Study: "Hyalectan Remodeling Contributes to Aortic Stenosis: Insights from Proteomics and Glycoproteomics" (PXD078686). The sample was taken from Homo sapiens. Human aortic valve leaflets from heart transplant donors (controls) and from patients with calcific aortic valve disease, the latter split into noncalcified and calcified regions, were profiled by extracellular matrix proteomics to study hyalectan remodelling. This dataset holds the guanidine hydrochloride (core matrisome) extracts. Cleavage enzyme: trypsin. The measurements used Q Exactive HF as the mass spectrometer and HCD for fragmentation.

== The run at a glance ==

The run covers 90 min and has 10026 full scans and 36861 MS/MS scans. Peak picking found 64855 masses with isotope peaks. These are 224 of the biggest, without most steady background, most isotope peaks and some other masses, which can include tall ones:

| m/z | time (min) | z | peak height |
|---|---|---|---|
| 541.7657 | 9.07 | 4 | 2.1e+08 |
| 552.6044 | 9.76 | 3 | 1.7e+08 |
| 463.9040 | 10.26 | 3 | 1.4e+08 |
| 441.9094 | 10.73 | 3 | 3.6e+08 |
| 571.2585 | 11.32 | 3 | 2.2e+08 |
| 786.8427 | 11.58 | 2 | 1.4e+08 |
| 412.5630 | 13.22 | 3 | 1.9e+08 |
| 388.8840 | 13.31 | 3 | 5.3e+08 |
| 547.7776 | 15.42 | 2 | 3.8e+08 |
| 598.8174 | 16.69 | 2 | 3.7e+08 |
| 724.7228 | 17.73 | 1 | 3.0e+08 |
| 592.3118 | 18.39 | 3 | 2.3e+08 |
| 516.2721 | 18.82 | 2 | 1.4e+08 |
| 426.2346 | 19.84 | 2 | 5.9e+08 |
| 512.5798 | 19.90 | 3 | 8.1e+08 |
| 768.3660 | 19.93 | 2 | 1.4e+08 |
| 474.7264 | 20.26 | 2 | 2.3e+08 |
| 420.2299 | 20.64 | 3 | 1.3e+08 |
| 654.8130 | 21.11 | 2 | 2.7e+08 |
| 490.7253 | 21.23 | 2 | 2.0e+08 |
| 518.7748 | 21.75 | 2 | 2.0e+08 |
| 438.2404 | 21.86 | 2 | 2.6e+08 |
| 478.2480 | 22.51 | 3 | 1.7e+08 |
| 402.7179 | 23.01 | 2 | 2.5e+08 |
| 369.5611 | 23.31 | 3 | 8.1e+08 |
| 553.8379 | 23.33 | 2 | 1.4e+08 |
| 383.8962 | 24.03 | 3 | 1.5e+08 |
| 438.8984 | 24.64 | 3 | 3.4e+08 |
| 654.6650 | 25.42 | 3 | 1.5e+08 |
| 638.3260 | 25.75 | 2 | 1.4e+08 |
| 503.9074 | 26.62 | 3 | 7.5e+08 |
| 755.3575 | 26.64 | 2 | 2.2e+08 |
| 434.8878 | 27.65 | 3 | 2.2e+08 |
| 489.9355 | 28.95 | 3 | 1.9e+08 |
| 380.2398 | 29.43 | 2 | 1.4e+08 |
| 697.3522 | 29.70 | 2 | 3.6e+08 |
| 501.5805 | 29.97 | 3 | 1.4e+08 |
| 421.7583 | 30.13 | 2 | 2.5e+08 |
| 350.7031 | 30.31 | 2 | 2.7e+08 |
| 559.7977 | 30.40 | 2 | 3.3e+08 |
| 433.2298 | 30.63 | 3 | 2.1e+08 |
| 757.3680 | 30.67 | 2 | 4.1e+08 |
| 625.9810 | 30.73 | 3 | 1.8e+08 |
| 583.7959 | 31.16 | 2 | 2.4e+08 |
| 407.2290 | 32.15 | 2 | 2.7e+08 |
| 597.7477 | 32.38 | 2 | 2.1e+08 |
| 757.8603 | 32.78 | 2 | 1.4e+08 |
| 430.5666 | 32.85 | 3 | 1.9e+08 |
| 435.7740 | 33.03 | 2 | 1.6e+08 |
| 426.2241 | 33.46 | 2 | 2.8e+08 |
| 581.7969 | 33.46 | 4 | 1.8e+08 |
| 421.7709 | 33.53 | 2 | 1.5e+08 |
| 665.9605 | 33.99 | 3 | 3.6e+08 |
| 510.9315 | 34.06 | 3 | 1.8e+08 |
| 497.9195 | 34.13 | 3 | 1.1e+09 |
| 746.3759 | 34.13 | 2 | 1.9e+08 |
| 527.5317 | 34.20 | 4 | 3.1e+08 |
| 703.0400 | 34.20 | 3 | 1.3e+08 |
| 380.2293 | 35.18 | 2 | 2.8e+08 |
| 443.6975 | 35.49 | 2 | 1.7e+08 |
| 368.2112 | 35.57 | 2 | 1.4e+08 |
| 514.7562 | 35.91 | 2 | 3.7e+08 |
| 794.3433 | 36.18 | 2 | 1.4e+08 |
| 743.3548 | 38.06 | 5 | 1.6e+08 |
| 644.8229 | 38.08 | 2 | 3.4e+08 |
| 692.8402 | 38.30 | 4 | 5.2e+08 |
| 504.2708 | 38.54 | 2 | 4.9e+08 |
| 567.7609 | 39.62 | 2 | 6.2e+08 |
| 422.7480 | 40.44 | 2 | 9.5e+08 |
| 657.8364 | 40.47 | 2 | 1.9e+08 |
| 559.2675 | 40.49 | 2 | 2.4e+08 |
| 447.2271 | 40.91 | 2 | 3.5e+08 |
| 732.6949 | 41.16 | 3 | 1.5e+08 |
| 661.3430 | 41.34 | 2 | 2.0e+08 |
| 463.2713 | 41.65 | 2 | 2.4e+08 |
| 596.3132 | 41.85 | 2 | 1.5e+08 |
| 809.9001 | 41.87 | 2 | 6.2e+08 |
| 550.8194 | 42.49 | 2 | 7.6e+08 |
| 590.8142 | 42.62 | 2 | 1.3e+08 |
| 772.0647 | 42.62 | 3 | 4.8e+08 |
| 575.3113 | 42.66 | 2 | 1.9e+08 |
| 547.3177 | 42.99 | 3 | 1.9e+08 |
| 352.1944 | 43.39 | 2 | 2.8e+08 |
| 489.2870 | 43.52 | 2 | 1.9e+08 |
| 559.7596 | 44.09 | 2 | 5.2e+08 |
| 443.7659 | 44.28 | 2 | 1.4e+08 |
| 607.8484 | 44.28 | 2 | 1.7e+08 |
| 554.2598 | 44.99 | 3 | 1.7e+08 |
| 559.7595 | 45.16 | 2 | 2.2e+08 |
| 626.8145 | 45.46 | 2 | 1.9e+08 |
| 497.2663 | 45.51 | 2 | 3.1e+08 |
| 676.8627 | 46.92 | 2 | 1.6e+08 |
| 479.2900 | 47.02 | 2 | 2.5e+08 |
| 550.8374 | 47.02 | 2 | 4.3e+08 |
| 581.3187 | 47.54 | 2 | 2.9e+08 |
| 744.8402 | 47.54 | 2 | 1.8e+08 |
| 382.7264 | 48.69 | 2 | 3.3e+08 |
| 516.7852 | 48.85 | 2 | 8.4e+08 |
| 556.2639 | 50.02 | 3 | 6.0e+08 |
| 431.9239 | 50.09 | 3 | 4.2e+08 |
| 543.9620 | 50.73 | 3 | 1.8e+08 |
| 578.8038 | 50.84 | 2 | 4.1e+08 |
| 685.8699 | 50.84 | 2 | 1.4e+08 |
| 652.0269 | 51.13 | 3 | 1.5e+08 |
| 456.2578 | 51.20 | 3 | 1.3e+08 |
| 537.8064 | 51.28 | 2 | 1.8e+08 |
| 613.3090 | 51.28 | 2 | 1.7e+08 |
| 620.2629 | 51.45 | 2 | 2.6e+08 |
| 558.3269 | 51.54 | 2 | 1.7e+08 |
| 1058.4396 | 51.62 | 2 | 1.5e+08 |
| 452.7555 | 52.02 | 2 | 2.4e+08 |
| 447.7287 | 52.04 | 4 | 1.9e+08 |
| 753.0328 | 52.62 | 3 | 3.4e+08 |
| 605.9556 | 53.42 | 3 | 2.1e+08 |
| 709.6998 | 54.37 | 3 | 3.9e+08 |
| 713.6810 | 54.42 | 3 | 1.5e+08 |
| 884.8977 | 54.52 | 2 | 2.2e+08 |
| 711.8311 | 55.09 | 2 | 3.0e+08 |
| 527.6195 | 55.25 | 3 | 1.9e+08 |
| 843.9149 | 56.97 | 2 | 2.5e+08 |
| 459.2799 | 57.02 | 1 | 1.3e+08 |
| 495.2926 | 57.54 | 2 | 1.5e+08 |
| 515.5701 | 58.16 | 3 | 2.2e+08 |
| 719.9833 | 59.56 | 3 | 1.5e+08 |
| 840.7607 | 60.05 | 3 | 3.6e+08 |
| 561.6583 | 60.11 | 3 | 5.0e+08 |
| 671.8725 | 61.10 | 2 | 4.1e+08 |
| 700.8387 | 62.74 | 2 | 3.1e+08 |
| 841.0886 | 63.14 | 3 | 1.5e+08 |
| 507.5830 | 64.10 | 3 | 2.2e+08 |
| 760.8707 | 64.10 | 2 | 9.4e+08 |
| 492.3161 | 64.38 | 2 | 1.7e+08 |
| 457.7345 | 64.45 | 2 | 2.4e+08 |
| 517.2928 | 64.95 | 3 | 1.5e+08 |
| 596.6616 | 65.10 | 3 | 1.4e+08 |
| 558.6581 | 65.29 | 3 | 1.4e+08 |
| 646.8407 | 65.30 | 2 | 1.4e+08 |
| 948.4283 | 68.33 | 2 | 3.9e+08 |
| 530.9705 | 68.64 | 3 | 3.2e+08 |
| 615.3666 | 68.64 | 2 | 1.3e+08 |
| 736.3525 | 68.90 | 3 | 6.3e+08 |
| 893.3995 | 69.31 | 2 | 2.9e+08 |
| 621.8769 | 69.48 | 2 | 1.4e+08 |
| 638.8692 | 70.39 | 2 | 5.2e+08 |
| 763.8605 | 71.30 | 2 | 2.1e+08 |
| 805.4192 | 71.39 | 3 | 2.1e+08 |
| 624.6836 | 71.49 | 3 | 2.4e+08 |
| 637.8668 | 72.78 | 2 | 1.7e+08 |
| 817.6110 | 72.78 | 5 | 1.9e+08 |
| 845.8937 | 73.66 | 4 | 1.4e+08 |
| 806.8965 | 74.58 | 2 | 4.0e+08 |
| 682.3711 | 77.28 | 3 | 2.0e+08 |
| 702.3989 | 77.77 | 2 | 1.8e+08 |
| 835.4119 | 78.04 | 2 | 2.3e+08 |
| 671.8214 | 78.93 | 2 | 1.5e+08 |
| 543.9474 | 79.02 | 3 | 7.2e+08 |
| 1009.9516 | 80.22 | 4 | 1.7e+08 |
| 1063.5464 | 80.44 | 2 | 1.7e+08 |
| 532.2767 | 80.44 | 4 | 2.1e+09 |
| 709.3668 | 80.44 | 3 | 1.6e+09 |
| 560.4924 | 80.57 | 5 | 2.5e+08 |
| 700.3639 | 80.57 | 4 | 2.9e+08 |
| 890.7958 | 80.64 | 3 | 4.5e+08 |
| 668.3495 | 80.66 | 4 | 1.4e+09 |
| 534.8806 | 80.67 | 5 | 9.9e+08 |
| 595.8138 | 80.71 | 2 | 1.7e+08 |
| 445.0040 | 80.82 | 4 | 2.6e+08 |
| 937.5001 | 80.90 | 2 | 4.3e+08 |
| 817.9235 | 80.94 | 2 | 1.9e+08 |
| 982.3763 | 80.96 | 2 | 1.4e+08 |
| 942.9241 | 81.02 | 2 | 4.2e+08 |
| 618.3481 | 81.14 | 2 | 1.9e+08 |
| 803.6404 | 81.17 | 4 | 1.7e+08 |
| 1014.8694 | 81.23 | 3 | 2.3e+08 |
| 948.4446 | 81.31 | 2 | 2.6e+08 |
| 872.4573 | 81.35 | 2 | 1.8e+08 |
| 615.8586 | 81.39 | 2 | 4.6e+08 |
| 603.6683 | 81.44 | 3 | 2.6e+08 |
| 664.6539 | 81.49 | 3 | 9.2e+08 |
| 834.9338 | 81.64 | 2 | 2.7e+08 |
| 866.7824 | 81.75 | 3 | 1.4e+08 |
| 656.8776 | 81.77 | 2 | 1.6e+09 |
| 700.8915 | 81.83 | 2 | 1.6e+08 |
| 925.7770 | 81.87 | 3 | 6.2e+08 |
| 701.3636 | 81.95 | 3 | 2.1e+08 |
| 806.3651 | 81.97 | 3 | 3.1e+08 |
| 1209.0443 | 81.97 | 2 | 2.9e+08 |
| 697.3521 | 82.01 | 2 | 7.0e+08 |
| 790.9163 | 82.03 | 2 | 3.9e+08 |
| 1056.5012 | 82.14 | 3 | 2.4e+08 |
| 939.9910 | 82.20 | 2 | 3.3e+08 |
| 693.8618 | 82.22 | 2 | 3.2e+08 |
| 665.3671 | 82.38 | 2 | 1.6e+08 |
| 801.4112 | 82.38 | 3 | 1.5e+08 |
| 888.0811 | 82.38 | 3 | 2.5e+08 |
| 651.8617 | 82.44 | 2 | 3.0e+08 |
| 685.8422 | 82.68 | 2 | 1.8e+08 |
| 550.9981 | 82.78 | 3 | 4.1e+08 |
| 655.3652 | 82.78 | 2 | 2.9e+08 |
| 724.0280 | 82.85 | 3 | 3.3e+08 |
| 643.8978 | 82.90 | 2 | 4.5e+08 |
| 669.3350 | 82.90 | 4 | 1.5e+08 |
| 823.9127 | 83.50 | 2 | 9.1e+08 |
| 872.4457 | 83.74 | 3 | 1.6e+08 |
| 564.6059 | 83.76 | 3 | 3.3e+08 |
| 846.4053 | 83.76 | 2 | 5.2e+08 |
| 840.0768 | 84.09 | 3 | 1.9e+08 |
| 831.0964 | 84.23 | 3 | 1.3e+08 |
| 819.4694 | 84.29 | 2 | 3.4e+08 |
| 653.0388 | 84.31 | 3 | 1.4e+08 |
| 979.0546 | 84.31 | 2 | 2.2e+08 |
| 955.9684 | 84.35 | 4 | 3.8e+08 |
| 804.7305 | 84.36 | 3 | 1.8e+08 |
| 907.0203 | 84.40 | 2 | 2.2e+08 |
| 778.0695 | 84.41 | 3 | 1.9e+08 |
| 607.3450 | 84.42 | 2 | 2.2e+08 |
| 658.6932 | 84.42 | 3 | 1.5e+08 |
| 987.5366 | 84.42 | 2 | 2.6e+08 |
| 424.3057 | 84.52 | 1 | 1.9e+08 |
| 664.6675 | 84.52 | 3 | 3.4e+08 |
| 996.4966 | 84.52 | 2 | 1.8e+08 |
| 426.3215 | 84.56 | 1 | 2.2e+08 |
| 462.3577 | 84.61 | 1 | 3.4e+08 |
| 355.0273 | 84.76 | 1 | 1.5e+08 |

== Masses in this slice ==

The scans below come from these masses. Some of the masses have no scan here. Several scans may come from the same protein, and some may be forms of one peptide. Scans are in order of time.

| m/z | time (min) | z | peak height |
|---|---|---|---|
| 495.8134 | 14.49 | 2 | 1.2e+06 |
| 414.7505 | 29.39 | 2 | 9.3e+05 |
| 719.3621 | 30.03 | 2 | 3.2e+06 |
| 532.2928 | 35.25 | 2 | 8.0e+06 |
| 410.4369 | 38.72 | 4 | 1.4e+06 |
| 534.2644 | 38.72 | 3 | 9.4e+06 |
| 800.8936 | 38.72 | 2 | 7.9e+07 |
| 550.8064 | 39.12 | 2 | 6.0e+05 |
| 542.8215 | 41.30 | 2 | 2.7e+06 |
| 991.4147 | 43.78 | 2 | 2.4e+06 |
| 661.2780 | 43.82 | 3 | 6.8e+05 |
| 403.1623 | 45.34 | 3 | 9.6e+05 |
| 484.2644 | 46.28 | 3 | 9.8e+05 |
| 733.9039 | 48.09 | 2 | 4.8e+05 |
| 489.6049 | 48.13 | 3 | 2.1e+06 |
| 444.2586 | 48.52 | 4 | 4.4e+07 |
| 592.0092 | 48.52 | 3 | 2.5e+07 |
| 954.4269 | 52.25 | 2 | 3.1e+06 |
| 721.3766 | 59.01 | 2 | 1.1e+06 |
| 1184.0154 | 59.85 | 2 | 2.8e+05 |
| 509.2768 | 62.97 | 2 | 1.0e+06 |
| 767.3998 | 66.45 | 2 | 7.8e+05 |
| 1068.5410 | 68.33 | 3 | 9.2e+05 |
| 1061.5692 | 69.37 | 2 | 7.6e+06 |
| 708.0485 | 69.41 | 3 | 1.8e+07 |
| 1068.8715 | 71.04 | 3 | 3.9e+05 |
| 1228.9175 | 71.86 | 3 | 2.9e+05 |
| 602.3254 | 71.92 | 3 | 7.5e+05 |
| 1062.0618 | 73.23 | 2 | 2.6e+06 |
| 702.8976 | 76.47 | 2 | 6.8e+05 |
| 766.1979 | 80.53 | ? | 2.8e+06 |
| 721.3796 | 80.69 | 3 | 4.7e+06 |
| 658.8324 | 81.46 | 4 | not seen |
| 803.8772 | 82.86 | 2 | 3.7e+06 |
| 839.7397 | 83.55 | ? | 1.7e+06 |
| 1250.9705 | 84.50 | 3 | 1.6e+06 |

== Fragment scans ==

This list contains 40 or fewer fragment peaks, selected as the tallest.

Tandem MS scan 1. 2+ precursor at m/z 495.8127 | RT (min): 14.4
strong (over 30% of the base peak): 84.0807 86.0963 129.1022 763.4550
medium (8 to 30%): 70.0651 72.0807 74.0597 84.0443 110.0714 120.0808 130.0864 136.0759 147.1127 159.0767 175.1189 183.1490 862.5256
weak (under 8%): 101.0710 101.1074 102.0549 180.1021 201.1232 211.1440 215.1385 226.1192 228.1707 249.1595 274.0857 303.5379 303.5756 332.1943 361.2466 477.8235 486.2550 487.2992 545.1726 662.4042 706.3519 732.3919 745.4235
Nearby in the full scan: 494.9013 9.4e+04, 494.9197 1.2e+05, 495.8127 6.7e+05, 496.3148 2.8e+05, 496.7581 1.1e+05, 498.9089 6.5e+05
Explained peaks:
ion	m/z
y1 +K	147.1127
y3 +TI	361.2466
y6 +STL	662.4042
y7 +T	763.4550
y8 +V	862.5256
b2 +KV	228.1707
y1-H2O	129.1022
y1-NH3	130.0864
b2-NH3	211.1440
a1	101.1074
prec-NH3²⁺	487.2992
imm. V	72.0807
imm. T	74.0597
imm. K-NH3	84.0807
imm. L/I	86.0963
Leading candidate: KVTSTLTIK (firm)
Protein: Immunoglobulin heavy constant mu (IGHM, P01871) (or a close relative)

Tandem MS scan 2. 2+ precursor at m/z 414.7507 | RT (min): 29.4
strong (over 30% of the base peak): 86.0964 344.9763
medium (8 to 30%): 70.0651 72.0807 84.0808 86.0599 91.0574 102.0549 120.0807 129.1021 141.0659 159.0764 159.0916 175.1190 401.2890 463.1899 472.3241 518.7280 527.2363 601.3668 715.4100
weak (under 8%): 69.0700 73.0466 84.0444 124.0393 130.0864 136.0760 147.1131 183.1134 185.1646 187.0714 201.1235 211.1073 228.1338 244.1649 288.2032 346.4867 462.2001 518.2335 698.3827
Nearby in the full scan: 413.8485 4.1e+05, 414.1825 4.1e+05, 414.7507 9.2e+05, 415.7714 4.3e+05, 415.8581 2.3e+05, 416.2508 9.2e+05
Explained peaks:
ion	m/z
y1 +R	175.1190
y2 +L	288.2032
y3 +L	401.2890
y4 +A	472.3241
y5 +E	601.3668
y6 +N	715.4100
b2 +IN	228.1338
y6-NH3	698.3827
b2-NH3	211.1073
imm. E-H2O	84.0444
imm. L/I	86.0964
imm. E	102.0549
Leading candidate: INEALLR (firm)
Protein: Inter-alpha-trypsin inhibitor heavy chain H2 (ITIH2, P19823)

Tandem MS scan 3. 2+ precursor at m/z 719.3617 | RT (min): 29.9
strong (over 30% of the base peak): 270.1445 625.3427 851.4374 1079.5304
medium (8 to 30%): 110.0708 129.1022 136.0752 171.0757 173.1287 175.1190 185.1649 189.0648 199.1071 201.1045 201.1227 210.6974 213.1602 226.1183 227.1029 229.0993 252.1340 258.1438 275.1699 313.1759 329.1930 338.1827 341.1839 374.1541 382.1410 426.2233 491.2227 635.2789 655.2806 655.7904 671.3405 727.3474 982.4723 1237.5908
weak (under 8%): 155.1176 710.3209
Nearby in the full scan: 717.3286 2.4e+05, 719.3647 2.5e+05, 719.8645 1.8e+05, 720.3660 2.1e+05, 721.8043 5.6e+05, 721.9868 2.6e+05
Explained peaks:
ion	m/z
y1 +R	175.1190
y3 +PG	329.1930
y6 +PQA	625.3427
y8 +PE	851.4374
y8²⁺	426.2233
y9 +M	982.4723
y10 +P	1079.5304
y12 +SA	1237.5908
b2 +VT	201.1227
b3-H2O	270.1445
b4-H2O	341.1839
a2	173.1287
PE-CO internal	199.1071
PM-CO internal	201.1045
PQ internal	226.1183
PE internal	227.1029
PM internal	229.0993
Leading candidate: VTSAPMPEPQAPGR (firm)
Protein: Immunoglobulin heavy constant mu (IGHM, P01871) (or a close relative)

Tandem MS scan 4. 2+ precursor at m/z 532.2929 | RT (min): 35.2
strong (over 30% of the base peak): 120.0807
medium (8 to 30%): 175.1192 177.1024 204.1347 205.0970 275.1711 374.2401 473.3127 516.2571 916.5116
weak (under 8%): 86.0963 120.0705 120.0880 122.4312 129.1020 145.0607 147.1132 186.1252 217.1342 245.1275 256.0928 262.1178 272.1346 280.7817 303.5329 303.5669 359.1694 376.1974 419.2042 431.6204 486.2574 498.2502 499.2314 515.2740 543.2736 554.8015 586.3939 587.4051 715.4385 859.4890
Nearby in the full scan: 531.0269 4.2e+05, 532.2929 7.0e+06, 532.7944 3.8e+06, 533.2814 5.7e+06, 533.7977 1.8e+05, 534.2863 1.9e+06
Explained peaks:
ion	m/z
y1 +K	147.1132
y2 +G	204.1347
y3 +A	275.1711
y4 +V	374.2401
y5 +V	473.3127
y6 +I	586.3939
y7 +E	715.4385
y9 +GS	859.4890
y10 +G	916.5116
b2 +FG	205.0970
b3 +G	262.1178
y1-H2O	129.1020
y2-H2O	186.1252
a2	177.1024
GS internal	145.0607
imm. L/I	86.0963
imm. F	120.0807
Leading candidate: FGGSEIVVAGK (firm)
Protein: Inter-alpha-trypsin inhibitor heavy chain H2 (ITIH2, P19823)

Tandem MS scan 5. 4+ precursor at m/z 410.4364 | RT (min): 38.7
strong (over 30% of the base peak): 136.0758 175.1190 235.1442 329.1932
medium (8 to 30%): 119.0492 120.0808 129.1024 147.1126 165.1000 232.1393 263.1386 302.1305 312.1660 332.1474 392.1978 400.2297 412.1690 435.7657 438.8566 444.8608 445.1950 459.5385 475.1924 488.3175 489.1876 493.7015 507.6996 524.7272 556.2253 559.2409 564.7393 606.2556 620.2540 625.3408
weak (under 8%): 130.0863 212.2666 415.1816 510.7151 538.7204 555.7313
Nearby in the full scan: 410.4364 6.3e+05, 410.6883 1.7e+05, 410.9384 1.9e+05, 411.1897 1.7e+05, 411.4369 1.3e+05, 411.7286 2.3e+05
Against scan 3, the neutral mass is about 201.01 Da heavier. Recurring here: that scan's y1, y3 and y6.
Explained peaks:
ion	m/z
y1 +R	175.1190
y2 +G	232.1393
y3 +P	329.1932
y3²⁺	165.1000
y4 +A	400.2297
y6 +PQ	625.3408
y8²⁺ +PE[Cation:Ca]	445.1950
y9²⁺ +M	510.7151
y10²⁺ +P	559.2409
b2 +YV	263.1386
y3-NH3	312.1660
a2	235.1442
imm. Y	136.0758
Leading candidate: YVTSAPMPEPQAPGR, carrying a calcium ion in place of two protons (+37.947 Da) at an undetermined site (good)
Protein: Immunoglobulin heavy constant mu (IGHM, P01871) (or a close relative)

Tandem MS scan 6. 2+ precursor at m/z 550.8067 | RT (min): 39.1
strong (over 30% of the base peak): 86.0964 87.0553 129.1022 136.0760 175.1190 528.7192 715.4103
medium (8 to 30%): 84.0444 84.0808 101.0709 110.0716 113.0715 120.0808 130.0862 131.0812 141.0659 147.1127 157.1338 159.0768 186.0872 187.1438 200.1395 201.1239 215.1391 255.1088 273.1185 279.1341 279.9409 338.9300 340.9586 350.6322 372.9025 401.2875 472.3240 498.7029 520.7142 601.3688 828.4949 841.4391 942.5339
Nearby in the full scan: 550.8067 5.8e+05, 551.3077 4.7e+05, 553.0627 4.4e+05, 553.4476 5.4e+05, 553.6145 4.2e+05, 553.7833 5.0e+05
Compared with scan 2, this peptide measures about 272.11 Da heavier. Recurring here: scan 2's y1, y3, y4, y5 and y6.
Explained peaks:
ion	m/z
y1 +R	175.1190
y3 +LL	401.2875
y4 +A	472.3240
y5 +E	601.3688
y6 +N	715.4103
y7 +I	828.4949
y8 +N	942.5339
b2 +GT	159.0768
b3 +N	273.1185
b2-H2O	141.0659
b3-H2O	255.1088
a2	131.0812
imm. E-H2O	84.0444
imm. L/I	86.0964
imm. N	87.0553
Leading candidate: GTNINEALLR (firm)
Protein: Inter-alpha-trypsin inhibitor heavy chain H2 (ITIH2, P19823)

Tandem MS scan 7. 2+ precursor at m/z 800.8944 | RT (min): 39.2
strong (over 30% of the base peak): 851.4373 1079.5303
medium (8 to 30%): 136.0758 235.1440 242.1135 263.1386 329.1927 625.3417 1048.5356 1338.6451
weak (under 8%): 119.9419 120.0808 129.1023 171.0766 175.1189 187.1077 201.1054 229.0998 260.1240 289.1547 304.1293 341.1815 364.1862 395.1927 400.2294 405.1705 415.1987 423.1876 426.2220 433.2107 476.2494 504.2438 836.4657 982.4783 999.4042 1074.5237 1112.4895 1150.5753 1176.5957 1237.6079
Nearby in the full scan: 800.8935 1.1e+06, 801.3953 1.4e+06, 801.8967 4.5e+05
Relative to scan 5, this peptide measures about 37.94 Da lighter. Recurring here: that scan's b2, y1, y3, y4 and y6. Moved by the same mass, divided by the ion's charge: that scan's y8²⁺ to 426.2220.
Explained peaks:
ion	m/z
y1 +R	175.1189
y3 +PG	329.1927
y4 +A	400.2294
y6 +PQ	625.3417
y8 +PE	851.4373
y8²⁺	426.2220
y9 +M	982.4783
y10 +P	1079.5303
y11 +A	1150.5753
y12 +S	1237.6079
y13 +T	1338.6451
b2 +YV	263.1386
b3 +T	364.1862
b4-H2O	433.2107
b5-H2O	504.2438
a2	235.1440
PM-CO internal	201.1054
PM internal	229.0998
TSA-H2O internal	242.1135
TSA internal	260.1240
imm. Y	136.0758
Leading candidate: YVTSAPMPEPQAPGR (firm)
Protein: Immunoglobulin heavy constant mu (IGHM, P01871) (or a close relative)

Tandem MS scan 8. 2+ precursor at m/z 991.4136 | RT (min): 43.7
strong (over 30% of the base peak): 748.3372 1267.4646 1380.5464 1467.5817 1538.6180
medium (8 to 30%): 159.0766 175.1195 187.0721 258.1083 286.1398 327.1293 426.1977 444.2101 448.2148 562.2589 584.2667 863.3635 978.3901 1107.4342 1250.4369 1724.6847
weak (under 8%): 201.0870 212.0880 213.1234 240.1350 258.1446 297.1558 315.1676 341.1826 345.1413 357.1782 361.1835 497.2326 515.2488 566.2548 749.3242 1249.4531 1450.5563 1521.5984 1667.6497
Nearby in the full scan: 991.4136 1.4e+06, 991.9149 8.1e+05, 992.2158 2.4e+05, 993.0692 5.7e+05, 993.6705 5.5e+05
Explained peaks:
ion	m/z
y1 +R	175.1195
y3 +GE	361.1835
y4 +S	448.2148
y5 +N	562.2589
y6 +W	748.3372
y7 +D	863.3635
y8 +D	978.3901
y9 +E	1107.4342
y10 +C[Carbamidomethyl]	1267.4646
y11 +I	1380.5464
y12 +S	1467.5817
y13 +A	1538.6180
y14 +E	1667.6497
y15 +G	1724.6847
b2 +SA	159.0766
b3 +V	258.1446
b4 +G	315.1676
b5 +E	444.2101
b6 +A	515.2488
y10-H2O	1249.4531
y10-NH3	1250.4369
y12-NH3	1450.5563
y13-NH3	1521.5984
b3-H2O	240.1350
b4-H2O	297.1558
b5-H2O	426.1977
b6-H2O	497.2326
b7-H2O	584.2667
GE internal	187.0721
EA internal	201.0870
GEA internal	258.1083
VGE internal	286.1398
GEAS internal	345.1413
AVGE internal	357.1782
Leading candidate: SAVGEASIC[Carbamidomethyl]EDDWNSGER (firm)
Protein: Immunoglobulin heavy constant mu (IGHM, P01871)

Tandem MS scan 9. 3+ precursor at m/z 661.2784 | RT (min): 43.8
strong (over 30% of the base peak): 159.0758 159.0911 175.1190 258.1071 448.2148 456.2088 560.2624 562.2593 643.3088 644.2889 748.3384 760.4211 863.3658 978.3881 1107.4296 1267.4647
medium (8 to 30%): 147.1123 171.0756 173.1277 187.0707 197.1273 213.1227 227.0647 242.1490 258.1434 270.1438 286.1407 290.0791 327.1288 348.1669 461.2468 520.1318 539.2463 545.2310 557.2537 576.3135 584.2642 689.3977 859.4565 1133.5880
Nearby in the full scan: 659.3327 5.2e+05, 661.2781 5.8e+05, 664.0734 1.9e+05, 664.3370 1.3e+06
The same neutral mass as scan 8, at another charge and at about the same time. The peaks in common include scan 8's y1, y4, y5, y6, y7, y8, y9 and y10.
Explained peaks:
ion	m/z
y1 +R	175.1190
y4 +SGE	448.2148
y5 +N	562.2593
y6 +W	748.3384
y7 +D	863.3658
y8 +D	978.3881
y9 +E	1107.4296
y10 +C[Carbamidomethyl]	1267.4647
b2 +SA	159.0758
b3 +V	258.1434
y5-NH3	545.2310
b7-H2O	584.2642
GE internal	187.0707
GEA internal	258.1071
VGE internal	286.1407
C[Carbamidomethyl]E internal	290.0791
C[Carbamidomethyl]EDD internal	520.1318
imm. W	159.0911
Leading candidate: SAVGEASIC[Carbamidomethyl]EDDWNSGER (firm)
Protein: Immunoglobulin heavy constant mu (IGHM, P01871)

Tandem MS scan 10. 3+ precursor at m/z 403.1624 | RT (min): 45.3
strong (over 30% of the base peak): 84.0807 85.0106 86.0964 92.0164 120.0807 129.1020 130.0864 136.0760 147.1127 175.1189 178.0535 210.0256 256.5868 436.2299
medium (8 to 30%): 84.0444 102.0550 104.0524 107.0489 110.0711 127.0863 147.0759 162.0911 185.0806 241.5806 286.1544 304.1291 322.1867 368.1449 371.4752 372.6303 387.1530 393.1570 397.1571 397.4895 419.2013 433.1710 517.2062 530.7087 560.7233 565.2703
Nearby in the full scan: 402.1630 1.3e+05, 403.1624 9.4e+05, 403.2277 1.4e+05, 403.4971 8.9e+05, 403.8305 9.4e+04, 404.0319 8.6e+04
Explained peaks:
ion	m/z
y1 +R	175.1189
y2 +F	322.1867
y3 +N	436.2299
y4 +E	565.2703
y8²⁺	517.2062
y9²⁺ +S	560.7233
y3-NH3	419.2013
a2	147.0759
prec-H2O³⁺	397.1571
prec-NH3³⁺	397.4895
imm. E-H2O	84.0444
imm. L/I	86.0964
imm. E	102.0550
imm. M	104.0524
imm. F	120.0807
Leading candidate: SSALDMENFR + a calcium ion in place of two protons (+37.947 Da) (site open) (good)
Protein: Inter-alpha-trypsin inhibitor heavy chain H2 (ITIH2, P19823)

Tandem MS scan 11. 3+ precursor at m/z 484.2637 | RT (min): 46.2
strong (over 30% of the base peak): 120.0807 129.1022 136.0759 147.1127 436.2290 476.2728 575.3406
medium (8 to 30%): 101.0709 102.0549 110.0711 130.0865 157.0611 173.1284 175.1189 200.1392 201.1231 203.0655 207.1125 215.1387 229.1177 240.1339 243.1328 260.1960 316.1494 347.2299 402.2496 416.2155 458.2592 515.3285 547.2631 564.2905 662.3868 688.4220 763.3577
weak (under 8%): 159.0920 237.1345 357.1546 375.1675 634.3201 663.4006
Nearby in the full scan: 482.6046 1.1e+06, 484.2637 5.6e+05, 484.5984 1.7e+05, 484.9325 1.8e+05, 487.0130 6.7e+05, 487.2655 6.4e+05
Explained peaks:
ion	m/z
y1 +K	147.1127
y2 +L	260.1960
y3 +S	347.2299
y4 +E	476.2728
y5 +V	575.3406
y6 +L	688.4220
b2 +LE	243.1328
b6	763.3577
y1-H2O	129.1022
y1-NH3	130.0865
y4-H2O	458.2592
a2	215.1387
VES internal	316.1494
imm. E	102.0549
imm. Y	136.0759
Leading candidate: LEKN[Deamidated]YNLVESLK (tentative); LEKNYN[Deamidated]LVESLK (tentative)
The fragments leave the site open.
Protein: Heparin cofactor 2 (SERPIND1, P05546)

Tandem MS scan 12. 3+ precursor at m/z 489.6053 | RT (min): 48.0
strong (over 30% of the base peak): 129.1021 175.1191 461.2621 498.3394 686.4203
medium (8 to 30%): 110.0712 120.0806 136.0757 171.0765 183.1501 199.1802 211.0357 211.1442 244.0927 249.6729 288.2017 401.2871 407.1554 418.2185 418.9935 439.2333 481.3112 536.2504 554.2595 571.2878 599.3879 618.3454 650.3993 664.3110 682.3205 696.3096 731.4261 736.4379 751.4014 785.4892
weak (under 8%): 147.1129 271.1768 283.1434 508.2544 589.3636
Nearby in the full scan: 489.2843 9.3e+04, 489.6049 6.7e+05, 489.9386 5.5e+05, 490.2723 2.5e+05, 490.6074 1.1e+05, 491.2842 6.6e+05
Explained peaks:
ion	m/z
y1 +R	175.1191
y2 +L	288.2017
y3 +L	401.2871
y4 +P	498.3394
y4²⁺	249.6729
y5 +T	599.3879
y6 +S	686.4203
y7 +V	785.4892
b3 +KFY	439.2333
b4 +N[Deamidated]	554.2595
b5 +Q	682.3205
y2-NH3	271.1768
y4-NH3	481.3112
b4-H2O	536.2504
b5-H2O	664.3110
PL-CO internal	183.1501
PL internal	211.1442
N[Deamidated]Q internal	244.0927
YN[Deamidated]Q internal	407.1554
imm. F	120.0806
imm. Y	136.0757
Leading candidate: KFYN[Deamidated]QVSTPLLR (good)
Protein: Inter-alpha-trypsin inhibitor heavy chain H2 (ITIH2, P19823)

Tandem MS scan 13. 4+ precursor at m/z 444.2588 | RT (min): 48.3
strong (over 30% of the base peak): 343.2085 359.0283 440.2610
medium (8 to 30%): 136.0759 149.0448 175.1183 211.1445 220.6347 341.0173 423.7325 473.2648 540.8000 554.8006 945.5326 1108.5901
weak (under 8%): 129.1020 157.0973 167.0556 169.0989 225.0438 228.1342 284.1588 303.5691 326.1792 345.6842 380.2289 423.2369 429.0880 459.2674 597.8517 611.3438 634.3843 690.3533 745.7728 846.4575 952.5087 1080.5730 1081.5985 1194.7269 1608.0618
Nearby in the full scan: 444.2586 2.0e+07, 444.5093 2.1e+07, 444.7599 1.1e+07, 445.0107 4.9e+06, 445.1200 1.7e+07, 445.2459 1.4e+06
Explained peaks:
ion	m/z
y1 +R	175.1183
y3 +PA	343.2085
y4 +P	440.2610
y4²⁺	220.6347
b2 +GV	157.0973
b3 +A	228.1342
b6 +LHR	634.3843
b8 +PD	846.4575
b8²⁺	423.7325
b9 +V	945.5326
b9²⁺	473.2648
b10 +Y	1108.5901
b10²⁺	554.8006
b11²⁺ +L	611.3438
y3-NH3	326.1792
y4-NH3	423.2369
a2	129.1020
PA internal	169.0989
LP internal	211.1445
imm. Y	136.0759
Leading candidate: GVALHRPDVYLLPPAR (firm)
Protein: Immunoglobulin heavy constant mu (IGHM, P01871) (or a close relative)

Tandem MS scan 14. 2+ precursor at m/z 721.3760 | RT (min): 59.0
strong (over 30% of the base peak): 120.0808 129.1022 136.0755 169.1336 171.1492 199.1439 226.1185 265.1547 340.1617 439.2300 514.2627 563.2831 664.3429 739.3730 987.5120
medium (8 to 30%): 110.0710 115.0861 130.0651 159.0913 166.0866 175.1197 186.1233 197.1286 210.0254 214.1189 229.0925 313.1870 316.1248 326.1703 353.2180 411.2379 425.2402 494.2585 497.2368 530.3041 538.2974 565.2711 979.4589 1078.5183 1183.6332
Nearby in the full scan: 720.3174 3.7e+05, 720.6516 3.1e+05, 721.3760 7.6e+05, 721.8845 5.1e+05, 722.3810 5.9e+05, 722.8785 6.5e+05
Explained peaks:
ion	m/z
y1 +F	166.0866
y2 +V	265.1547
b2 +VV	199.1439
b3 +N	313.1870
b5 +NS	514.2627
b7 +PQ	739.3730
b10 +PQN	1078.5183
b5-NH3	497.2368
a2	171.1492
NNS internal	316.1248
PQN internal	340.1617
PQNV internal	439.2300
PQNVV internal	538.2974
PQPQN internal	565.2711
PQPQNV internal	664.3429
imm. F	120.0808
Leading candidate: VVNNSPQPQNVVF (firm)
Protein: Inter-alpha-trypsin inhibitor heavy chain H2 (ITIH2, P19823)

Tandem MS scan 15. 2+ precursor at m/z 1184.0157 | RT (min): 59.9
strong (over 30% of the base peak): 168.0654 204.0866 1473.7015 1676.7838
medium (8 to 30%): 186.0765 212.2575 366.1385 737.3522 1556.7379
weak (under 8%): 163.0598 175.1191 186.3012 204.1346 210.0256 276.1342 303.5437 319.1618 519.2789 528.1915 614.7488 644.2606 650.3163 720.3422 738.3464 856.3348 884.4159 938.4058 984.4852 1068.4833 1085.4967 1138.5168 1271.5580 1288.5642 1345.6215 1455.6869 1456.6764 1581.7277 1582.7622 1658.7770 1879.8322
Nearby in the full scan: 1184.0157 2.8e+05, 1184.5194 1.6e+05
Explained peaks:
ion	m/z
y2 +GK	204.1346
y3 +D	319.1618
y5 +TV	519.2789
y6 +M	650.3163
y8 +FS	884.4159
y10 +SN	1085.4967
b3 +GAF	276.1342
b7	737.3522
b7-NH3	720.3422
b9-NH3	938.4058
b11-NH3	1138.5168
HexNAc-2H2O oxonium	168.0654
HexNAc-H2O oxonium	186.0765
HexNAc oxonium	204.0866
HexHexNAc oxonium	366.1385
Hex2HexNAc oxonium	528.1915
Y0	1473.7015
Y1	1676.7838
Leading candidate: GAFISN[Glycan:HexNAc2Hex3]FSMTVDGK with an M+1 precursor (good)
Protein: Inter-alpha-trypsin inhibitor heavy chain H2 (ITIH2, P19823)

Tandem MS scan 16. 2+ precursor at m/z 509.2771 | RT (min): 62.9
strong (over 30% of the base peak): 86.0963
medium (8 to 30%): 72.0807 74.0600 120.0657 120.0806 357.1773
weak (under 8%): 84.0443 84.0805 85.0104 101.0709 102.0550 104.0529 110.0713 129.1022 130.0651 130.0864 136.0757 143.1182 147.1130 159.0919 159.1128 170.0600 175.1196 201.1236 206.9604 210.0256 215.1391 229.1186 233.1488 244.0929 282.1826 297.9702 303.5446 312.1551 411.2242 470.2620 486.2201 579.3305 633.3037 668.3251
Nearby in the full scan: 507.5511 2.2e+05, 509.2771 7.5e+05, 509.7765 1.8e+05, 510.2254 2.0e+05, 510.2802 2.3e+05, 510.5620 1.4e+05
Explained peaks:
ion	m/z
y1 +T	120.0657
y2 +I	233.1488
b2 +LD	229.1186
b3 +Q	357.1773
b4 +I	470.2620
y1-H2O	102.0550
y2-H2O	215.1391
b6-H2O	668.3251
a2	201.1236
DQ internal	244.0929
DQIE internal	486.2201
imm. V	72.0807
imm. T	74.0600
imm. E-H2O	84.0443
imm. L/I	86.0963
imm. Q	101.0709
Leading candidate: LDQIESVIT (firm)
Protein: Inter-alpha-trypsin inhibitor heavy chain H2 (ITIH2, P19823)

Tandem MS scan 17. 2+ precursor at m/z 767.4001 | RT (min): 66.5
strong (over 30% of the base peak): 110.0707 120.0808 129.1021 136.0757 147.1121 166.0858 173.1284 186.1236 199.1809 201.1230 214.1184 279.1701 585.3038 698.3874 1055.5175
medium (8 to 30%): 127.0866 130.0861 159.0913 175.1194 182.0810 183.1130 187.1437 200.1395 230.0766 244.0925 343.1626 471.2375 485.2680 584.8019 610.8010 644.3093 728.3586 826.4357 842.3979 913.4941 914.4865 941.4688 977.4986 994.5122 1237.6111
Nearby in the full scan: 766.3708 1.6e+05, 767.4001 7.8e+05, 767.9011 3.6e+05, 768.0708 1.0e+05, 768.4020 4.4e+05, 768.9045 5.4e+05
Explained peaks:
ion	m/z
y1 +F	166.0858
y2 +L	279.1701
b2 +NV	214.1184
b5 +KEN	585.3038
b6 +I	698.3874
b7 +Q	826.4357
b8 +D	941.4688
b8²⁺	471.2375
b9 +N	1055.5175
b10²⁺ +I	584.8019
b11-H2O	1237.6111
a2	186.1236
DNI internal	343.1626
KENI internal	485.2680
imm. F	120.0808
Leading candidate: NVKENIQDNISLF (firm)
Protein: Inter-alpha-trypsin inhibitor heavy chain H2 (ITIH2, P19823)

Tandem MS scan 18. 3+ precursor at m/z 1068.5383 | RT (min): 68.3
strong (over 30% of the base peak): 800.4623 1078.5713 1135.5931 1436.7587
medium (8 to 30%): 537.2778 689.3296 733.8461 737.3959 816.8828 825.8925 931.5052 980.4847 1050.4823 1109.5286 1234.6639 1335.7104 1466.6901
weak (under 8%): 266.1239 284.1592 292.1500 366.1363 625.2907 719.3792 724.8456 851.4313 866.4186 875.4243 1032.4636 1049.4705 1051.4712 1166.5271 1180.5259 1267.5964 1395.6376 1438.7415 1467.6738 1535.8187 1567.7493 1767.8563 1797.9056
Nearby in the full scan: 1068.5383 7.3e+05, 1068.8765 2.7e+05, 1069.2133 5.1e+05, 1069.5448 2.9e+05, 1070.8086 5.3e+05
Explained peaks:
ion	m/z
y7	800.4623
y8 +M	931.5052
y9 +F	1078.5713
y10 +G	1135.5931
y11 +V	1234.6639
y12 +T	1335.7104
y13 +T	1436.7587
y14 +V	1535.8187
b2 +HQ	266.1239
b5 +GTI	537.2778
b7 +TV	737.3959
b8 +N	851.4313
b9 +E	980.4847
b10 +E	1109.5286
b12 +GT	1267.5964
b13 +Q	1395.6376
b14 +A	1466.6901
b14²⁺	733.8461
b15 +T	1567.7493
b17 +TV	1767.8563
b7-H2O	719.3792
b12-H2O²⁺	625.2907
b13-H2O²⁺	689.3296
b14-H2O²⁺	724.8456
b16-H2O²⁺	825.8925
b17-H2O²⁺	875.4243
Leading candidate: HQGTITVNEEGTQATTVTTVGFMPLSTQVR (firm)
Protein: Heparin cofactor 2 (SERPIND1, P05546)

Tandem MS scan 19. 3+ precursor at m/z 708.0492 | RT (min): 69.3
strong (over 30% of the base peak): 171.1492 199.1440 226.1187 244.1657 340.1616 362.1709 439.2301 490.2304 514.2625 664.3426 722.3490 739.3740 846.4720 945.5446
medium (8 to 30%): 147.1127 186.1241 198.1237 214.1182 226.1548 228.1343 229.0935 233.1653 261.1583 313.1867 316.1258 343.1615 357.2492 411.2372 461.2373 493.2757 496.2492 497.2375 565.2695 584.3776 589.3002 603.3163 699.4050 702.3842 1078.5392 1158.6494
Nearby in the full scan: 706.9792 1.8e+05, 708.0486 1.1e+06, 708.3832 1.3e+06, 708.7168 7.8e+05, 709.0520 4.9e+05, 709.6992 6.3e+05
Compared with scan 14, the neutral mass is about 680.39 Da heavier. The peaks in common include scan 14's b2, b3, b5 and b7. Moved by the same mass: scan 14's y1 to 846.4720 (y7 here), y2 to 945.5446 (y8 here).
Explained peaks:
ion	m/z
y1 +K	147.1127
y2 +P	244.1657
y3 +I	357.2492
y5 +VQ	584.3776
y6 +D	699.4050
y7 +F	846.4720
y8 +V	945.5446
y10 +NV	1158.6494
b2 +VV	199.1440
b3 +N	313.1867
b5 +NS	514.2625
b7 +PQ	739.3740
y2-H2O	226.1548
b5-H2O	496.2492
b5-NH3	497.2375
b7-NH3	722.3490
a2	171.1492
VN-CO internal	186.1241
PQ-CO internal	198.1237
VN internal	214.1182
PQ internal	226.1187
VQ internal	228.1343
NN internal	229.0935
NNS internal	316.1258
PQN internal	340.1616
DVQ internal	343.1615
VFD internal	362.1709
PQNV internal	439.2301
VVFD internal	461.2373
FDVQ internal	490.2304
PQPQN internal	565.2695
PQPQNV internal	664.3426
Leading candidate: VVNNSPQPQNVVFDVQIPK (firm)
Protein: Inter-alpha-trypsin inhibitor heavy chain H2 (ITIH2, P19823)

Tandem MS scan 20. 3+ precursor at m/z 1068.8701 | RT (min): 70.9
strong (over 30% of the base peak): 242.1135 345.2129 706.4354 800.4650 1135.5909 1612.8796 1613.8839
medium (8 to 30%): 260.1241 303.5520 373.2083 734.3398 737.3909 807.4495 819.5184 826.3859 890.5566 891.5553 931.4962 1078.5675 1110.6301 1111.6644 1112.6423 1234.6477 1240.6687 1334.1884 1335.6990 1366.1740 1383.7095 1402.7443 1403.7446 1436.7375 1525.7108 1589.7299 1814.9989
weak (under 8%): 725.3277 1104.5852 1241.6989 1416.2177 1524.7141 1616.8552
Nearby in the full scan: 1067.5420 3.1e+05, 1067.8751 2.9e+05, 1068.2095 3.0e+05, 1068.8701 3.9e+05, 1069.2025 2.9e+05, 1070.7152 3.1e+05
Explained peaks:
ion	m/z
y7	800.4650
y8 +M	931.4962
y9 +F	1078.5675
y10 +G	1135.5909
y11 +V	1234.6477
y12 +T	1335.6990
y13 +T	1436.7375
b7	737.3909
b14²⁺	734.3398
b14-H2O²⁺	725.3277
b16-H2O²⁺	826.3859
GTIT internal	373.2083
Leading candidate: HQGTITVN[Deamidated]EEGTQATTVTTVGFMPLSTQVR (tentative); HQGTITVNEEGTQATTVTTVGFMPLSTQVR with an M+1 precursor (speculative); HQGTITVNEEGTQ[Deamidated]ATTVTTVGFMPLSTQVR (speculative)
Protein: Heparin cofactor 2 (SERPIND1, P05546)

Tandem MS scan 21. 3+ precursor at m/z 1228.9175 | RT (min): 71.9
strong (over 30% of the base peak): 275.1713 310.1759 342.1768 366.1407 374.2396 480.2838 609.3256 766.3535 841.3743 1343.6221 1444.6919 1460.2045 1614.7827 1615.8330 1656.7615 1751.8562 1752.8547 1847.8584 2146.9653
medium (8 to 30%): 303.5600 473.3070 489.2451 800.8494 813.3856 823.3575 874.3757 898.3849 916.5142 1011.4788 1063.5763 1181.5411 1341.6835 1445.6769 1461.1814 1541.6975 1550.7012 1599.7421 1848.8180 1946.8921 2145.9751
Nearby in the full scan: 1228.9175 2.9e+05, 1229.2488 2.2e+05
Relative to scan 4, the neutral mass is about 2621.16 Da heavier. Shared peaks include scan 4's y3, y4, y5 and y10.
Explained peaks:
ion	m/z
y3 +AGK	275.1713
y4 +V	374.2396
y5 +V	473.3070
y10	916.5142
y11 +F	1063.5763
y13 +N[Deamidated]Y	1341.6835
y27²⁺	1460.2045
b3 +NVQ	342.1768
b4 +F	489.2451
b6 +NY	766.3535
Leading candidate: NVQFNYPHTSVTDVTQNNFHN[Deamidated]YFGGSEIVVAGK (tentative); NVQFNYPHTSVTDVTQN[Deamidated]NFHNYFGGSEIVVAGK (speculative); NVQFNYPHTSVTDVTQNN[Deamidated]FHNYFGGSEIVVAGK (speculative)
The fragments leave the site open.
Protein: Inter-alpha-trypsin inhibitor heavy chain H2 (ITIH2, P19823)

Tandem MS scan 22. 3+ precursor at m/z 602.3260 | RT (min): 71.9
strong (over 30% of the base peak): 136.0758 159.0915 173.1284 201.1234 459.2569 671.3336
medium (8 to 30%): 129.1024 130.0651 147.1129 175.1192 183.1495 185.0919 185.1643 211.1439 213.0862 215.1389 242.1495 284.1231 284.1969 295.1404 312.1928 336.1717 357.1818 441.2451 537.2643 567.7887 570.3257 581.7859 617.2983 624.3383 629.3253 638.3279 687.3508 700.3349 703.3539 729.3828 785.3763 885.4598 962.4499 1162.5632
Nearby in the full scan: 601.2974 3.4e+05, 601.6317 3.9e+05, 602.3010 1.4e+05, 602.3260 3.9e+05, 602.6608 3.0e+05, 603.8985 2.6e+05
Explained peaks:
ion	m/z
b2 +SI	201.1234
b10	1162.5632
b10²⁺	581.7859
b11²⁺ +I	638.3279
y2-H2O	215.1389
y3-H2O	312.1928
b11-H2O²⁺	629.3253
b13-H2O²⁺	729.3828
a2	173.1284
PL-CO internal	183.1495
PL internal	211.1439
LQ internal	242.1495
Leading candidate: SILQMSLDHHIVTPLT (fair)
Protein: Inter-alpha-trypsin inhibitor heavy chain H2 (ITIH2, P19823), if the peptide is right

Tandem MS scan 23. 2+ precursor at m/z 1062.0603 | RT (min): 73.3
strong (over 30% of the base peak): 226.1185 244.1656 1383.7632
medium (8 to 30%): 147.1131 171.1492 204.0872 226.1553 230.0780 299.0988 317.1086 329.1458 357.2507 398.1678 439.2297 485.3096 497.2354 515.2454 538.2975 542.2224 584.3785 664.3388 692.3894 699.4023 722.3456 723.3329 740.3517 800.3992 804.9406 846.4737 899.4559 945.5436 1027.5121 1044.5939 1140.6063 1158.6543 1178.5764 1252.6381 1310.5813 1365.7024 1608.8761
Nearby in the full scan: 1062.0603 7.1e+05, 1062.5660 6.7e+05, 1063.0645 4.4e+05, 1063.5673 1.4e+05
Compared with scan 19, the neutral mass is about 0.98 Da heavier. Recurring here: scan 19's y1, y2, y3, y5, y6, y7, y8 and y10. Moved by the same mass: that scan's b5 to 515.2454, b7 to 740.3517.
Explained peaks:
ion	m/z
y1 +K	147.1131
y2 +P	244.1656
y3 +I	357.2507
y4 +Q	485.3096
y5 +V	584.3785
y6 +D	699.4023
y7 +F	846.4737
y8 +V	945.5436
y10 +NV	1158.6543
y12 +PQ	1383.7632
y12²⁺	692.3894
y14 +PQ	1608.8761
y14²⁺	804.9406
b5	515.2454
b7 +PQ	740.3517
b11	1178.5764
y2-H2O	226.1553
b5-H2O	497.2354
b7-H2O	722.3456
b7-NH3	723.3329
a2	171.1492
PQ internal	226.1185
N[Deamidated]N internal	230.0780
N[Deamidated]NS-H2O internal	299.0988
N[Deamidated]NS internal	317.1086
VN[Deamidated]N internal	329.1458
PQNV internal	439.2297
PQNVV internal	538.2975
PQPQNV internal	664.3388
Leading candidate: VVN[Deamidated]NSPQPQNVVFDVQIPK (tentative); VVNN[Deamidated]SPQPQNVVFDVQIPK (speculative)
The fragments leave the site open.
Protein: Inter-alpha-trypsin inhibitor heavy chain H2 (ITIH2, P19823)

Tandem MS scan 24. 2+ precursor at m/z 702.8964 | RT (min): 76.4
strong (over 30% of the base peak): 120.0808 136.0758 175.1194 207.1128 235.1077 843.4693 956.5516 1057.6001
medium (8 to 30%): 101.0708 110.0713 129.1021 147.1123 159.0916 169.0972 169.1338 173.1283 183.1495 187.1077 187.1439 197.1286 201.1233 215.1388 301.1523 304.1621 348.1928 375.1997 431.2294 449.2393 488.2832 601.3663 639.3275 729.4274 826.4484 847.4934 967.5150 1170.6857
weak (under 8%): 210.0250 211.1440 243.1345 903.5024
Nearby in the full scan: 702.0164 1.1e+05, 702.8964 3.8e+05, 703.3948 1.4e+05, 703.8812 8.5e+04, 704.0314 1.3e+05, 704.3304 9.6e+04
Explained peaks:
ion	m/z
y1 +R	175.1194
y2 +E	304.1621
y3 +A	375.1997
y4 +L	488.2832
y5 +L	601.3663
y6 +Q	729.4274
y7 +N	843.4693
y8 +I	956.5516
y9 +T	1057.6001
y10 +L	1170.6857
b2 +AY	235.1077
b3 +L	348.1928
b4 +T	449.2393
y7-NH3	826.4484
b4-H2O	431.2294
a2	207.1128
LT-CO internal	187.1439
LT-H2O internal	197.1286
LT internal	215.1388
imm. Q	101.0708
imm. Y	136.0758
Leading candidate: AYLTINQLLAER (firm)
Protein: Inter-alpha-trypsin inhibitor heavy chain H2 (ITIH2, P19823)

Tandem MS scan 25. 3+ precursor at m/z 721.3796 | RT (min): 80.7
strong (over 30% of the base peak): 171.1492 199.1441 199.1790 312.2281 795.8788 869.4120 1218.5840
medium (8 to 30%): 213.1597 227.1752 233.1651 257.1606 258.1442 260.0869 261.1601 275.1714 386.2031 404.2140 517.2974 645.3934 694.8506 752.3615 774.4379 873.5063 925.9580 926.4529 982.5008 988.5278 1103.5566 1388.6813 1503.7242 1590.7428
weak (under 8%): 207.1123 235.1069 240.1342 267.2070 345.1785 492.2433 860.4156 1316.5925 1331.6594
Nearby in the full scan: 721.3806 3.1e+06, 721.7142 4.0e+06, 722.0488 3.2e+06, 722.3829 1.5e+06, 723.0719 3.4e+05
Explained peaks:
ion	m/z
y2 +QK	275.1714
y3 +E	404.2140
y4 +L	517.2974
y5 +K	645.3934
y7 +VE	873.5063
y8 +D	988.5278
y9 +D	1103.5566
y10 +D	1218.5840
y11 +L	1331.6594
y12²⁺ +G	694.8506
y13 +D	1503.7242
y13²⁺	752.3615
y14 +S	1590.7428
y14²⁺	795.8788
y15²⁺ +F	869.4120
y16²⁺ +L	925.9580
y17²⁺ +L	982.5008
b2 +VV	199.1441
b3 +L	312.2281
b7	774.4379
y2-H2O	257.1606
y2-NH3	258.1442
y3-H2O	386.2031
a2	171.1492
LL-CO internal	199.1790
FS-CO internal	207.1123
VL internal	213.1597
LL internal	227.1752
LF-CO internal	233.1651
FS internal	235.1069
SDG internal	260.0869
LF internal	261.1601
y16²⁺ iso1	926.4529
Leading candidate: VVLLFSDGLDDDVEKLEQK (firm)
Protein: Collagen alpha-6(VI) chain (COL6A6, A6NMZ7)

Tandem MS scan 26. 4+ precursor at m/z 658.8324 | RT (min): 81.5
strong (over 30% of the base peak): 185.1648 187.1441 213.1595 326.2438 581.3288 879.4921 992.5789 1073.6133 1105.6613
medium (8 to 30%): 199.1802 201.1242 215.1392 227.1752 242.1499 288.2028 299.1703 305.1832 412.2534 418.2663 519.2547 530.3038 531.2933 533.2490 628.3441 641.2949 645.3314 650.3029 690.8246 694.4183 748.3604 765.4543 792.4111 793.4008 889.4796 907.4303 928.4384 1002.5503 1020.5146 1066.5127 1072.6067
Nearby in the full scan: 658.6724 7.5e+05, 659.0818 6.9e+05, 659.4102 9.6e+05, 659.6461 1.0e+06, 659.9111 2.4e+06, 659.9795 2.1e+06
Explained peaks:
ion	m/z
y2 +IR	288.2028
y4 +QN	530.3038
y5 +N[Deamidated]	645.3314
y6 +F	792.4111
y7 +D	907.4303
y8 +I	1020.5146
b2 +TI	215.1392
b13-H2O²⁺	748.3604
a2	187.1441
Leading candidate: TILDDLRAEDHFSVIDFN[Deamidated]QNIR (tentative); TILDDLRAEDHFSVIDFNQN[Deamidated]IR (tentative)
The fragments leave the site open.
Protein: Inter-alpha-trypsin inhibitor heavy chain H2 (ITIH2, P19823)

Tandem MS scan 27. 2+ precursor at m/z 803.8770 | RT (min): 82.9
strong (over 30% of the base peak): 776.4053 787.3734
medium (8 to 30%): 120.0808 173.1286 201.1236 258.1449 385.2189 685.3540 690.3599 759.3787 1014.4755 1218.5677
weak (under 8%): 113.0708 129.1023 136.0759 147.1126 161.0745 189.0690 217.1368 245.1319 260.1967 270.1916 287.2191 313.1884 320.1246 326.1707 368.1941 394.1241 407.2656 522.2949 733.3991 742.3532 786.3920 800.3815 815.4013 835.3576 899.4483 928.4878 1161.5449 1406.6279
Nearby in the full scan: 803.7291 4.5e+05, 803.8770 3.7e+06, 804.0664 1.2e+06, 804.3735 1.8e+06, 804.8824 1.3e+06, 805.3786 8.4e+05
Explained peaks:
ion	m/z
y1 +K	147.1126
y2 +L	260.1967
y3 +F	407.2656
y4 +D	522.2949
y5 +Y	685.3540
y6 +D	800.3815
y7 +V	899.4483
y8 +D	1014.4755
y9 +F	1161.5449
y10 +G	1218.5677
y12 +GM	1406.6279
b2 +SL	201.1236
b3 +G	258.1449
y1-H2O	129.1023
a2	173.1286
GFD internal	320.1246
DYD internal	394.1241
imm. F	120.0808
imm. Y	136.0759
Leading candidate: SLGMGFDVDYDFLK (firm)
Protein: Inter-alpha-trypsin inhibitor heavy chain H2 (ITIH2, P19823)

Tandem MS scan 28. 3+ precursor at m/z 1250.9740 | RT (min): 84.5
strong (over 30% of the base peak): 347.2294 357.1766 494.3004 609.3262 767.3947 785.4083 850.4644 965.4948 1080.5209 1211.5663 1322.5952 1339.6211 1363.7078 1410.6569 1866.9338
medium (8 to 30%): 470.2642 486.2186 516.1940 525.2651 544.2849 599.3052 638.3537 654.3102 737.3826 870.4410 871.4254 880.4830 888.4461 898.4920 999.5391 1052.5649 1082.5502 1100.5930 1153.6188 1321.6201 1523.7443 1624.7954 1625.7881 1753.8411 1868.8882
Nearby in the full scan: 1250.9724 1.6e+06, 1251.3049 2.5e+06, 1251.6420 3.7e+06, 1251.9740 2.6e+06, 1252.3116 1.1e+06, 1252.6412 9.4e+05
Explained peaks:
ion	m/z
y3 +LSK	347.2294
y4 +F	494.3004
y5 +D	609.3262
y6 +Q	737.3826
y7 +L	850.4644
y8 +D	965.4948
y9 +D	1080.5209
y10 +M	1211.5663
y11 +Q	1339.6211
y12 +A	1410.6569
y13 +L	1523.7443
y14 +T	1624.7954
y15 +E	1753.8411
y16 +L	1866.9338
b3 +LDQ	357.1766
b4 +I	470.2642
b5 +E	599.3052
b7 +SV	785.4083
b8 +I	898.4920
b9 +T	999.5391
y11-H2O	1321.6201
y11-NH3	1322.5952
b7-H2O	767.3947
b8-H2O	880.4830
b10-H2O	1052.5649
b11-H2O	1153.6188
DQIE internal	486.2186
y14 iso1	1625.7881
Leading candidate: LDQIESVITATSANTQLVLETLAQMDDLQDFLSK (firm)
Protein: Inter-alpha-trypsin inhibitor heavy chain H2 (ITIH2, P19823)

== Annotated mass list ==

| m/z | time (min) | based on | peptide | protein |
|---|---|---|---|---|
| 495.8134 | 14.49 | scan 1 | KVTSTLTIK | IGHM (or a close relative) |
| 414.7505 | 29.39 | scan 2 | INEALLR | ITIH2 |
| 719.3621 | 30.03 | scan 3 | VTSAPMPEPQAPGR | IGHM (or a close relative) |
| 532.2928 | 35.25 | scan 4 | FGGSEIVVAGK | ITIH2 |
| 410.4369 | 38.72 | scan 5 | YVTSAPMPEPQAPGR plus a calcium ion in place of two protons (+37.947 Da), site not determined | IGHM (or a close relative) |
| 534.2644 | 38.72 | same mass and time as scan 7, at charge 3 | YVTSAPMPEPQAPGR | IGHM (or a close relative) |
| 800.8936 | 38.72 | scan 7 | YVTSAPMPEPQAPGR | IGHM (or a close relative) |
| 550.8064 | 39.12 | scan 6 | GTNINEALLR | ITIH2 |
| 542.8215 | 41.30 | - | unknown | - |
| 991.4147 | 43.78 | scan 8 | SAVGEASIC[Carbamidomethyl]EDDWNSGER | IGHM |
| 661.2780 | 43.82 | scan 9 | SAVGEASIC[Carbamidomethyl]EDDWNSGER | IGHM |
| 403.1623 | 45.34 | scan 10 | SSALDMENFR, carrying a calcium ion in place of two protons (+37.947 Da) at an undetermined site | ITIH2 |
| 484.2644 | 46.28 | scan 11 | LEKN[Deamidated]YNLVESLK (site uncertain) | SERPIND1 |
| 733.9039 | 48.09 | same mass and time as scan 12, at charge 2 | KFYN[Deamidated]QVSTPLLR | ITIH2 |
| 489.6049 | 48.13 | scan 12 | KFYN[Deamidated]QVSTPLLR | ITIH2 |
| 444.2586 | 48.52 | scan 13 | GVALHRPDVYLLPPAR | IGHM (or a close relative) |
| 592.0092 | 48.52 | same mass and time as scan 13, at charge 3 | GVALHRPDVYLLPPAR | IGHM (or a close relative) |
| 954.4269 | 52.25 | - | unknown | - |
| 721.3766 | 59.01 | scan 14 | VVNNSPQPQNVVF | ITIH2 |
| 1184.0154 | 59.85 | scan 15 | GAFISN[Glycan:HexNAc2Hex3]FSMTVDGK with an M+1 precursor | ITIH2 |
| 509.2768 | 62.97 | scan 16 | LDQIESVIT | ITIH2 |
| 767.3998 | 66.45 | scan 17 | NVKENIQDNISLF | ITIH2 |
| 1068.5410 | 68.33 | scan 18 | HQGTITVNEEGTQATTVTTVGFMPLSTQVR | SERPIND1 |
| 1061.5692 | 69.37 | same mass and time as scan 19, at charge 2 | VVNNSPQPQNVVFDVQIPK | ITIH2 |
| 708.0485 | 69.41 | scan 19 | VVNNSPQPQNVVFDVQIPK | ITIH2 |
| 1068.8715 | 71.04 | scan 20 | HQGTITVN[Deamidated]EEGTQATTVTTVGFMPLSTQVR (modification uncertain) | SERPIND1 |
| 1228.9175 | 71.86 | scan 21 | NVQFNYPHTSVTDVTQNNFHN[Deamidated]YFGGSEIVVAGK (site uncertain) | ITIH2 |
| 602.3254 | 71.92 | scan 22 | SILQMSLDHHIVTPLT (uncertain) | ITIH2, if the peptide is right |
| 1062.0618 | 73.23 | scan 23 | VVN[Deamidated]NSPQPQNVVFDVQIPK (site uncertain) | ITIH2 |
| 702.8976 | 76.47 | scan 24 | AYLTINQLLAER | ITIH2 |
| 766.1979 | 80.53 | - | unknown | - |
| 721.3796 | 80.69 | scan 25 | VVLLFSDGLDDDVEKLEQK | COL6A6 |
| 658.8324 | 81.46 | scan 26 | TILDDLRAEDHFSVIDFN[Deamidated]QNIR (site uncertain) | ITIH2 |
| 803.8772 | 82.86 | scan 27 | SLGMGFDVDYDFLK | ITIH2 |
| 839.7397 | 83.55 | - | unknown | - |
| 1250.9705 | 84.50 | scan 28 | LDQIESVITATSANTQLVLETLAQMDDLQDFLSK | ITIH2 |

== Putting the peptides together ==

- Scans 1, 3, 5, 7, 8, 9 and 13: 5 peptides of Immunoglobulin heavy constant mu (IGHM, P01871). These scans cover residues 177-185, 283-300, 323-338 and 377-391 of its 474 residues. 4 of the peptides could also come from a close relative.
- Scans 2, 4, 6, 10, 12, 14, 15, 16, 17, 19, 21, 23, 24, 26, 27 and 28: 15 peptides of Inter-alpha-trypsin inhibitor heavy chain H2 (ITIH2, P19823). These scans cover residues 94-126, 157-166, 335-356, 385-394, 437-463, 488-532, 538-571 and 585-596 of its 946 residues. Scan 22 may belong here too.
- Scans 11, 18 and 20: 2 peptides of Heparin cofactor 2 (SERPIND1, P05546). These scans cover residues 399-410 and 439-468 of its 499 residues.